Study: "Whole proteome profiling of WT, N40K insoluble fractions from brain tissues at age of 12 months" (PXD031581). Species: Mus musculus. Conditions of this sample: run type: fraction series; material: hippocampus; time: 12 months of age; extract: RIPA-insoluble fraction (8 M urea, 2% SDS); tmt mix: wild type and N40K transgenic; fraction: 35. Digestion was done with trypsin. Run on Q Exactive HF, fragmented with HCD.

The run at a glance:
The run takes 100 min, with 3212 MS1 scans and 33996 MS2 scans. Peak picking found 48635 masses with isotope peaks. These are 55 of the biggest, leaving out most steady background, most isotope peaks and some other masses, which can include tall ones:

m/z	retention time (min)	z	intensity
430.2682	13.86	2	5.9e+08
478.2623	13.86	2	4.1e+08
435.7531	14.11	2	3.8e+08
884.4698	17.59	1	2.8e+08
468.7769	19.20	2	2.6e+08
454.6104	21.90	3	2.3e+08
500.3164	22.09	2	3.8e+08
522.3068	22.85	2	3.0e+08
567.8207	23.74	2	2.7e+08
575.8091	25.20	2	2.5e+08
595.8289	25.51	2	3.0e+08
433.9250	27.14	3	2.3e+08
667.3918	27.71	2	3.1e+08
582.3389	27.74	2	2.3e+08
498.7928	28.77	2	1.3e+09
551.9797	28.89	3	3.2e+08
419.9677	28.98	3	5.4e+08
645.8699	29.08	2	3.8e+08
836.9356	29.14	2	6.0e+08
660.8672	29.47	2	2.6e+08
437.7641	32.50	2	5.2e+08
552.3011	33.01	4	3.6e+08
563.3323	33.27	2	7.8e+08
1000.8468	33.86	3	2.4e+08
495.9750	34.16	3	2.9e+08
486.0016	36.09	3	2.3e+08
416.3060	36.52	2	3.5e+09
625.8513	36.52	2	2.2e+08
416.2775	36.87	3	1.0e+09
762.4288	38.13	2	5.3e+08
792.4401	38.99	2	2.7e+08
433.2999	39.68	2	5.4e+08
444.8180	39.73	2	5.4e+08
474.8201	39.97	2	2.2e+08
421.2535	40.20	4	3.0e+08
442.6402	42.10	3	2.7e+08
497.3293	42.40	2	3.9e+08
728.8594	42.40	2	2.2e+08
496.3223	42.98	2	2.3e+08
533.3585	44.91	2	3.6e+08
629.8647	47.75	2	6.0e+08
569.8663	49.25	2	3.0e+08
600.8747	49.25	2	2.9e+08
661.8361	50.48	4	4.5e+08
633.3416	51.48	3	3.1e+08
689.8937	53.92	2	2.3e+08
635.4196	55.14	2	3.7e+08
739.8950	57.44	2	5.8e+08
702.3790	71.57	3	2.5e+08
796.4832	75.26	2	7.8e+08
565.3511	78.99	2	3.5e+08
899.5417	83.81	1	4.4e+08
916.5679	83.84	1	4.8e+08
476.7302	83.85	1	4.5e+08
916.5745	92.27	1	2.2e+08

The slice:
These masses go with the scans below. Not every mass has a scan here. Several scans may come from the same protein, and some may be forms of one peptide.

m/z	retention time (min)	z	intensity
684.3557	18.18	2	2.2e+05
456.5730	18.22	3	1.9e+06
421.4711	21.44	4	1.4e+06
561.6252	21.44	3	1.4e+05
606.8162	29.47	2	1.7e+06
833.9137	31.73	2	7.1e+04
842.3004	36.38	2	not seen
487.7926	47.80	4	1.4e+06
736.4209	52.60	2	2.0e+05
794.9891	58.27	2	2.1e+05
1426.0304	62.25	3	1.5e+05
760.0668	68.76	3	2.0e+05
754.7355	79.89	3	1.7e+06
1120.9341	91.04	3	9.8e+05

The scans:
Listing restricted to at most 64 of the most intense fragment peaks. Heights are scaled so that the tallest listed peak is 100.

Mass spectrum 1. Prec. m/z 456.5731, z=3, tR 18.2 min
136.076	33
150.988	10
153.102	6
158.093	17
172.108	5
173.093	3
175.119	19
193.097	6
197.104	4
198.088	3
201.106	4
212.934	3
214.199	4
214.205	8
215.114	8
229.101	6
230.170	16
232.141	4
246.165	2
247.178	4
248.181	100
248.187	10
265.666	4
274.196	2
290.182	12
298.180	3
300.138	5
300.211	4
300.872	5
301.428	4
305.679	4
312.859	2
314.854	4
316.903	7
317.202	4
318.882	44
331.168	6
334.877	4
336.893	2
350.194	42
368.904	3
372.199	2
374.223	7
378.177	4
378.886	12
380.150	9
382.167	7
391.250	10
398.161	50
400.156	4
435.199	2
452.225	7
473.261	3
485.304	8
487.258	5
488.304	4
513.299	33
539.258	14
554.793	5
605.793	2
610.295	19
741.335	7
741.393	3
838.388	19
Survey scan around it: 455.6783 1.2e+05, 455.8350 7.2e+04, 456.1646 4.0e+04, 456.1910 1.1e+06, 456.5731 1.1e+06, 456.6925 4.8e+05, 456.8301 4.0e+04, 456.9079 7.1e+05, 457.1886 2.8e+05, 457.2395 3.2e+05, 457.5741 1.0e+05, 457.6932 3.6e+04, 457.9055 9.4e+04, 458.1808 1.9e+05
Suggested sequence: [+229.1629]-SGRPMASGYGR
Assignment confidence: 0.99
Peak labels: y(1)+ = 175.119, y(2)+ = 232.141, y(4)+ = 452.225, y(5)+ = 539.258, y(6)+ = 610.295, y(7)+ = 741.335, y(8)+ = 838.388, b(1)+ = 317.202, b(2)+ = 374.223, b(3)++ = 265.666, b(8)++ = 487.258, y(1)-NH3+ = 158.093, y(2)-NH3+ = 215.114, y(3)-NH3+ = 378.177, y(4)-NH3+ = 435.199, b(3)-NH3+ = 513.299, b(4)-NH3++ = 305.679, b(5)-NH3+ = 741.393, internal PMA = 300.138, imm. Y = 136.076, cleaved tag = 230.170

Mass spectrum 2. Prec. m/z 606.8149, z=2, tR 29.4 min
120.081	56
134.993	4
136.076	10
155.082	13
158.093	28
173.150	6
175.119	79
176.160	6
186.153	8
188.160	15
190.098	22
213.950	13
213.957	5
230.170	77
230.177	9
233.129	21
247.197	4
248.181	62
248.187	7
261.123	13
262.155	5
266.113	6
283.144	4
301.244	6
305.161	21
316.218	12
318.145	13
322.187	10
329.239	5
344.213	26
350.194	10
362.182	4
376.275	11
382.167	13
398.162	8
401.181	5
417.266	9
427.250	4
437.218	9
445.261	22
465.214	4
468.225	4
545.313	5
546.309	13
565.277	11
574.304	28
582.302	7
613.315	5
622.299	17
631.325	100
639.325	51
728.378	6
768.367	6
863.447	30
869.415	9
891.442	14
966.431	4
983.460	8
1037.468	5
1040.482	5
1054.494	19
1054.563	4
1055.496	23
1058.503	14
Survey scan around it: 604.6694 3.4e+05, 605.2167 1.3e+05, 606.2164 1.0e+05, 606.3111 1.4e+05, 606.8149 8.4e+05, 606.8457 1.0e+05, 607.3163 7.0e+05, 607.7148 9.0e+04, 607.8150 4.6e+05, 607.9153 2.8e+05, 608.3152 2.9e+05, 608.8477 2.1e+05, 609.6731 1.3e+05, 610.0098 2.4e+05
Suggested sequence: [+229.1629]-NTEGPYFR
Assignment confidence: 0.99
Peak labels: y(1)+ = 175.119, y(2)+ = 322.187, y(4)+ = 582.302, y(5)+ = 639.325, y(6)+ = 768.367, y(7)+ = 869.415, b(1)+ = 344.213, b(2)+ = 445.261, b(3)+ = 574.304, b(4)+ = 631.325, b(5)+ = 728.378, b(6)+ = 891.442, y(1)-NH3+ = 158.093, y(2)-NH3+ = 305.161, y(3)-NH3+ = 468.225, y(4)-NH3+ = 565.277, y(4)-NH3++ = 283.144, y(5)-NH3+ = 622.299, b(2)-H2O+ = 427.250, b(4)-H2O+ = 613.315, a(1)+ = 316.218, a(2)+ = 417.266, a(3)+ = 546.309, a(6)+ = 863.447, internal GP = 155.082, internal PY-CO = 233.129, internal PY = 261.123, internal GPY = 318.145, internal GPYF = 465.214, imm. F = 120.081, imm. Y = 136.076, cleaved tag = 230.170

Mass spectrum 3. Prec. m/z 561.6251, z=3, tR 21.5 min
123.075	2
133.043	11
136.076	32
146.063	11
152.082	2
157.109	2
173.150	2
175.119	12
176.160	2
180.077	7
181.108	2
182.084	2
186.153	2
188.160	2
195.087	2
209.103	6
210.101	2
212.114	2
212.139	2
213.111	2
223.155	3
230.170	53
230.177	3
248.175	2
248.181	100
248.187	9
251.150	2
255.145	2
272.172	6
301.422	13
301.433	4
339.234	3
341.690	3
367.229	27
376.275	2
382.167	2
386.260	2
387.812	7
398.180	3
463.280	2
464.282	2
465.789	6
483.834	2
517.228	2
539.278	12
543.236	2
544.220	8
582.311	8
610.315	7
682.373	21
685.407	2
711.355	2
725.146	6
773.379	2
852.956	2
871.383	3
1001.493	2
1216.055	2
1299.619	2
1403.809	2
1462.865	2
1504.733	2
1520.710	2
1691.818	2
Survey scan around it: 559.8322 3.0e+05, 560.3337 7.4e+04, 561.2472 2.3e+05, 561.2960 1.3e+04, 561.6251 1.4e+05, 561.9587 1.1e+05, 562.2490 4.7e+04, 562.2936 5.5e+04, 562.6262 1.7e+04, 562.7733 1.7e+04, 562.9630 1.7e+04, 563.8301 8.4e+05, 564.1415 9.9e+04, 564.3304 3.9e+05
Suggested sequence: [+229.1629]-HISDIC[+57.0215]ENGRPR
Assignment confidence: 0.90
Peak labels: y(1)+ = 175.119, y(2)+ = 272.172, y(8)+ = 1001.493, b(1)+ = 367.229, b(4)+ = 682.373, b(4)++ = 341.690, y(1)-H2O+ = 157.109, y(2)-NH3+ = 255.145, y(5)-NH3+ = 582.311, y(6)-NH3+ = 711.355, y(7)-NH3+ = 871.383, y(11)-NH3+ = 1299.619, a(1)+ = 339.234, imm. C(cam) = 133.043, cleaved tag = 230.170

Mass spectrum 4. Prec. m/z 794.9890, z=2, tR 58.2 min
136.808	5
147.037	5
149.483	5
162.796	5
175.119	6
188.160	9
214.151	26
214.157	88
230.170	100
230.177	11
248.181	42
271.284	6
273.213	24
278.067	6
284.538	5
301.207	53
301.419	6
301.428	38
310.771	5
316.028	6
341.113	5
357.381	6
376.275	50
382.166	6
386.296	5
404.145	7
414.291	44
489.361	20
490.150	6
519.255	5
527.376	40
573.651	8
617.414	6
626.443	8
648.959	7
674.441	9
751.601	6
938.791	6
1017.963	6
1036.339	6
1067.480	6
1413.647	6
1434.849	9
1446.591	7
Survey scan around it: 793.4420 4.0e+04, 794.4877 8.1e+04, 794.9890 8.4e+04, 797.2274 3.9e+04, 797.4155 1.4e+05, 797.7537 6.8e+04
Suggested sequence: [+229.1629]-ALLVC[+57.0215]QGQLK[+229.1629] isolated at M+1
Assignment confidence: 0.99
Peak labels: y(1)+ = 376.275, y(2)+ = 489.361, y(3)+ = 617.414, y(4)+ = 674.441, b(1)+ = 301.207, b(2)+ = 414.291, b(3)+ = 527.376, b(4)+ = 626.443, a(1)+ = 273.213, a(2)+ = 386.296, cleaved tag = 230.170

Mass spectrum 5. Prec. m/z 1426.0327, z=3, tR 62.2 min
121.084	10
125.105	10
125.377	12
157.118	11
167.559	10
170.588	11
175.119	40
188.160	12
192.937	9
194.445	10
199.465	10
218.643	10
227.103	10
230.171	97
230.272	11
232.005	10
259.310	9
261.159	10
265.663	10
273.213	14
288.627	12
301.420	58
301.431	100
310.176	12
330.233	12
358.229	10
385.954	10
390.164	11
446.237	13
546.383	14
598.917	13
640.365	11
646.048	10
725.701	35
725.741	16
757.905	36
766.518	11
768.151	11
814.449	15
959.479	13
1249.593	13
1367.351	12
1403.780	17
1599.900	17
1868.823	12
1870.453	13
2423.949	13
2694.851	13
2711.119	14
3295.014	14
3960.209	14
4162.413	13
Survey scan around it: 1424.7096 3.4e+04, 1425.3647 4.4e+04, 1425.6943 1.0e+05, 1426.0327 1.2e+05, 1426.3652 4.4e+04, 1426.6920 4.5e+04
Suggested sequence: unknown

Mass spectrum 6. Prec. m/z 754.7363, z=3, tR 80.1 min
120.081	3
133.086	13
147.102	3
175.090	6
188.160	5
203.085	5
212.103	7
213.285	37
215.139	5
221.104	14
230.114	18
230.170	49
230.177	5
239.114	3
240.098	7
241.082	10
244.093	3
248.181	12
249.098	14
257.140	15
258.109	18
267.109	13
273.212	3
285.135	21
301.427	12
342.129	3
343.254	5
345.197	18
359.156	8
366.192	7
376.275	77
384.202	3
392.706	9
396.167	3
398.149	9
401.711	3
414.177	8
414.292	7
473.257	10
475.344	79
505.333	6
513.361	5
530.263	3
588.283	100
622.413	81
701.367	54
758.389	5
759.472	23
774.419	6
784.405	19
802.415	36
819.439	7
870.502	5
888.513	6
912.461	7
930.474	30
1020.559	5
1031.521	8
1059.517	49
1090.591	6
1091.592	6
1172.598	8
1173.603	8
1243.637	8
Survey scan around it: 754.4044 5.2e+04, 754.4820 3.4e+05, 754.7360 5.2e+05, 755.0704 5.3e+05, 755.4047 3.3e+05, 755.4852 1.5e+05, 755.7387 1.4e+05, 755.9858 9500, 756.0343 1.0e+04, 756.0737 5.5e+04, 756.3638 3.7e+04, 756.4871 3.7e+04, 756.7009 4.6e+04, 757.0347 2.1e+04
Suggested sequence: [+229.1629]-DQDLTQEIAMEHFVK[+229.1629]
Assignment confidence: 0.99
Peak labels: y(1)+ = 376.275, y(2)+ = 475.344, y(3)+ = 622.413, y(4)+ = 759.472, y(5)+ = 888.513, y(7)+ = 1090.591, b(1)+ = 345.197, b(2)+ = 473.257, b(3)+ = 588.283, b(4)+ = 701.367, b(5)+ = 802.415, b(6)+ = 930.474, b(7)+ = 1059.517, b(8)+ = 1172.598, b(9)+ = 1243.637, y(5)-H2O+ = 870.502, b(5)-H2O+ = 784.405, b(6)-H2O+ = 912.461, a(5)+ = 774.419, a(7)+ = 1031.521, internal AM-CO = 175.090, internal AM = 203.085, internal TQ-H2O = 212.103, internal LT = 215.139, internal TQ = 230.114, internal EH-CO = 239.114, internal QE-H2O = 240.098, internal QD = 244.093, internal EH-H2O = 249.098, internal HF-CO = 257.140, internal QE = 258.109, internal EH = 267.109, internal HF = 285.135, internal TQE = 359.156, internal HFV = 384.202, internal EHF-H2O = 396.167, internal MEH = 398.149, internal EHF = 414.177, imm. F = 120.081, cleaved tag = 230.170, y(7)+ isotope = 1091.592, b(8)+ isotope = 1173.603

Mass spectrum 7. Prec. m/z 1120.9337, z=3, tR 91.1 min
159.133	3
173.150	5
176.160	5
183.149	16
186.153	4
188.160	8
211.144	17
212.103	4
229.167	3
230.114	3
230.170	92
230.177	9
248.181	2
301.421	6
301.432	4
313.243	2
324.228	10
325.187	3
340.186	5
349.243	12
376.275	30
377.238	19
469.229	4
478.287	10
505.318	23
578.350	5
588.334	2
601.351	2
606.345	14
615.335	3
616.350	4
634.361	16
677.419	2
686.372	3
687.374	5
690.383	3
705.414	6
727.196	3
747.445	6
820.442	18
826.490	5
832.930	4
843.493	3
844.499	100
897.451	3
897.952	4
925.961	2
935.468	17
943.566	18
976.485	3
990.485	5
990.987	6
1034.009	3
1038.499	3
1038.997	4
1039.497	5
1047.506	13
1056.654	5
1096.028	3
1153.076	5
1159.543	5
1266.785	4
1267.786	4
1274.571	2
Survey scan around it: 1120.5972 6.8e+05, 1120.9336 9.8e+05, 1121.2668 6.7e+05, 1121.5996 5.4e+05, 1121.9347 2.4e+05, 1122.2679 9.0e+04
Suggested sequence: [+229.1629]-FTQVDDNK[+229.1629]EEEGENPLLVPLEEK[+229.1629] isolated at M+1
Assignment confidence: 0.99
Peak labels: y(1)+ = 376.275, y(2)+ = 505.318, y(3)+ = 634.361, y(4)+ = 747.445, y(5)+ = 844.499, y(6)+ = 943.566, y(7)+ = 1056.654, y(9)+ = 1266.785, b(1)+ = 377.238, b(2)+ = 478.287, b(3)+ = 606.345, b(4)+ = 705.414, b(5)+ = 820.442, b(6)+ = 935.468, b(10)++ = 832.930, b(11)++ = 897.451, b(12)++ = 925.961, b(13)++ = 990.485, b(14)++ = 1047.506, b(15)++ = 1096.028, y(3)-H2O+ = 616.350, y(5)-H2O+ = 826.490, b(3)-H2O+ = 588.334, b(14)-H2O++ = 1038.499, b(14)-NH3++ = 1038.997, a(1)+ = 349.243, a(3)+ = 578.350, a(4)+ = 677.419, internal PL-CO = 183.149, internal PL = 211.144, internal NP = 212.103, internal TQ = 230.114, internal PLL = 324.228, internal NPL = 325.187, internal PLE = 340.186, internal PLEE = 469.229, internal NK[+229.1629]E = 601.351, cleaved tag = 230.170, b(11)++ isotope = 897.952, b(13)++ isotope = 990.987, b(14)-NH3++ isotope = 1039.497, y(9)+ isotope = 1267.786

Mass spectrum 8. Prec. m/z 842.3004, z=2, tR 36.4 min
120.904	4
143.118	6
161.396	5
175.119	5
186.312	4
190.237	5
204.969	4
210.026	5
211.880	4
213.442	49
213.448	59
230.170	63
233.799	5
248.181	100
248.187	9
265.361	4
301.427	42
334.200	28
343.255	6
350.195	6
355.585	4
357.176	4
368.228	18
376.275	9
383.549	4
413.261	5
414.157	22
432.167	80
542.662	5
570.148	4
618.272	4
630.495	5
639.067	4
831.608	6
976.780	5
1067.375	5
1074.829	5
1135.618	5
Suggested sequence: no reliable match

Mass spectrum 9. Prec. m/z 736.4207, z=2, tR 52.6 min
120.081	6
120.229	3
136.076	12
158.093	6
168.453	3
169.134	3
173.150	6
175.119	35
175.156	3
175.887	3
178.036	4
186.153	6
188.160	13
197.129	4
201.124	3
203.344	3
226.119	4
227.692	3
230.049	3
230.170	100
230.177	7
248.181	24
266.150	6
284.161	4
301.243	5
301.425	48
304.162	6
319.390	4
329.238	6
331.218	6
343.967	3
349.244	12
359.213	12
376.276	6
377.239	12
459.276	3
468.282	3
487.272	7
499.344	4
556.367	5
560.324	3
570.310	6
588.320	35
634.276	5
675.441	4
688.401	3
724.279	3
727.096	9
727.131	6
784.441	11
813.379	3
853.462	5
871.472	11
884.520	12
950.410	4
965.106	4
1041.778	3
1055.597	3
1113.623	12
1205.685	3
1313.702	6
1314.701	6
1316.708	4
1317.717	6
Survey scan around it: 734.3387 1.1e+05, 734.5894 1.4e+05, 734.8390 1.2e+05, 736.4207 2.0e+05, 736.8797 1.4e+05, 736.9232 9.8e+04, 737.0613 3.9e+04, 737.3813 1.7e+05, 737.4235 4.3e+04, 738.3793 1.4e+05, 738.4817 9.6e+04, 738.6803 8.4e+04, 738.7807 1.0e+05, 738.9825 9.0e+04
Suggested sequence: [+229.1629]-EGATPVSLALER
Assignment confidence: 0.99
Peak labels: y(1)+ = 175.119, y(2)+ = 304.162, y(6)+ = 688.401, y(8)+ = 884.520, y(11)+ = 1113.623, b(1)+ = 359.213, b(3)+ = 487.272, b(4)+ = 588.320, b(6)+ = 784.441, b(7)+ = 871.472, b(9)+ = 1055.597, y(1)-NH3+ = 158.093, b(4)-H2O+ = 570.310, b(7)-H2O+ = 853.462, a(1)+ = 331.218, a(3)+ = 459.276, a(4)+ = 560.324, internal PVS-H2O = 266.150, internal PVS = 284.161, internal PVSLA = 468.282, cleaved tag = 230.170

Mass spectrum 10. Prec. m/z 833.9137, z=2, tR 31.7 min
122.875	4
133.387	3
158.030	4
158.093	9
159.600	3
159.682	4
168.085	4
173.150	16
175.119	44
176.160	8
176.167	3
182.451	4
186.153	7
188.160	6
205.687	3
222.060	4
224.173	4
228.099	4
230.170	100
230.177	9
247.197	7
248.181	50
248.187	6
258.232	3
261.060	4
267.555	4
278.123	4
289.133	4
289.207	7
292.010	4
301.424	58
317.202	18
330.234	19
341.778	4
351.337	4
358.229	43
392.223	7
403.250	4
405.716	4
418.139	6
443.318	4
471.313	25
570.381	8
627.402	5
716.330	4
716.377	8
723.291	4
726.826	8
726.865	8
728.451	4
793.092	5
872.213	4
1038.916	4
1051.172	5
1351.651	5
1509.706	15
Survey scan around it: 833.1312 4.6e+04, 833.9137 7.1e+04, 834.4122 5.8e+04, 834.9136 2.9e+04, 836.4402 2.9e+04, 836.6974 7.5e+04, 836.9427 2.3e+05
Suggested sequence: [+229.1629]-QLVGTSEC[+57.0215]EQMR
Assignment confidence: 0.80
Peak labels: y(1)+ = 175.119, y(5)+ = 723.291, b(1)+ = 358.229, b(2)+ = 471.313, b(3)+ = 570.381, b(4)+ = 627.402, b(5)+ = 728.451, y(1)-NH3+ = 158.093, y(2)-NH3+ = 289.133, a(1)+ = 330.234, a(2)+ = 443.318, internal C[+57.0215]EQ = 418.139, cleaved tag = 230.170

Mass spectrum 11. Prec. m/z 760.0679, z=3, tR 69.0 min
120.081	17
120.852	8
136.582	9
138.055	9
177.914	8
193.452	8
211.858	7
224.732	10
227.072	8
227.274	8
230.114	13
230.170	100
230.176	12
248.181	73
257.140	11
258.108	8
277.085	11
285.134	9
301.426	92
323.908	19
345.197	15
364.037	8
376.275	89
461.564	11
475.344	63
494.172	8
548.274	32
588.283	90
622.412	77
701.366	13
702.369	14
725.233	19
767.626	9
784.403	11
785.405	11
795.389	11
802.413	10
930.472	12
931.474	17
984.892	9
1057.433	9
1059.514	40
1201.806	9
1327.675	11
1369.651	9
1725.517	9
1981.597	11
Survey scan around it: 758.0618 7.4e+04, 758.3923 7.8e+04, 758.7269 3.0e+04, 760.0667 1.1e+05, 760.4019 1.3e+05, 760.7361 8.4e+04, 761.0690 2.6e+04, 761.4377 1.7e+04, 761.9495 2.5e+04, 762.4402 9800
Against scan 6, the neutral mass is about 15.99 Da heavier. Recurring here: scan 6's b(3)+, b(4)+, b(5)+, b(6)+, b(7)+, y(1)+, y(2)+ and y(3)+.
Suggested sequence: [+229.1629]-DQDLTQEIAM[+15.9949]EHFVK[+229.1629]
Assignment confidence: 0.99
Peak labels: y(1)+ = 376.275, y(2)+ = 475.344, y(3)+ = 622.412, b(1)+ = 345.197, b(3)+ = 588.283, b(4)+ = 701.366, b(5)+ = 802.413, b(6)+ = 930.472, b(7)+ = 1059.514, b(5)-H2O+ = 784.403, internal TQ = 230.114, internal HF-CO = 257.140, internal QE = 258.108, internal M[+15.9949]E = 277.085, internal HF = 285.134, imm. F = 120.081, cleaved tag = 230.170, b(5)-H2O+ isotope = 785.405

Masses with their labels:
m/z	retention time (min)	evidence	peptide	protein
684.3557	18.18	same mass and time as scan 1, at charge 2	[+229.1629]-SGRPMASGYGR	Akap8l
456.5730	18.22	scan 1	[+229.1629]-SGRPMASGYGR	Akap8l
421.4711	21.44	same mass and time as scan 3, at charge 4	[+229.1629]-HISDIC[+57.0215]ENGRPR	Adam22 (or a close relative)
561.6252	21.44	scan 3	[+229.1629]-HISDIC[+57.0215]ENGRPR	Adam22 (or a close relative)
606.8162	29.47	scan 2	[+229.1629]-NTEGPYFR	Adam22
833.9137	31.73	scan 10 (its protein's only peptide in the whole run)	[+229.1629]-QLVGTSEC[+57.0215]EQMR (uncertain)	Tepsin, if the peptide is right (rests on one peptide)
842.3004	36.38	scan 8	unassigned	-
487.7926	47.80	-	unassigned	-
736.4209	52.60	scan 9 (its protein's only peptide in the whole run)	[+229.1629]-EGATPVSLALER	Akap13 (rests on one peptide)
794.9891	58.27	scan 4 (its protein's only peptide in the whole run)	[+229.1629]-ALLVC[+57.0215]QGQLK[+229.1629] isolated at M+1	Vps13d (rests on one peptide)
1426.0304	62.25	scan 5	unassigned	-
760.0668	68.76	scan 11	[+229.1629]-DQDLTQEIAM[+15.9949]EHFVK[+229.1629]	Akap8l
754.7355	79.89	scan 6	[+229.1629]-DQDLTQEIAMEHFVK[+229.1629]	Akap8l
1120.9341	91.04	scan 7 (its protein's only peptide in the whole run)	[+229.1629]-FTQVDDNK[+229.1629]EEEGENPLLVPLEEK[+229.1629] isolated at M+1	Ftsj3 (rests on one peptide)

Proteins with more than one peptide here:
- Scans 1, 6 and 11: 2 peptides of A-kinase anchor protein 8-like (Akap8l, Q9R0L7). These scans cover residues 190-200 and 464-478 of its 642 residues.
- Scans 2 and 3: 2 peptides of Isoform 9 of Disintegrin and metalloproteinase domain-containing protein 22 (Adam22, Q9R1V6-11). These scans cover residues 818-829 and 916-923 of its 970 residues. 1 of the peptides could also come from a close relative.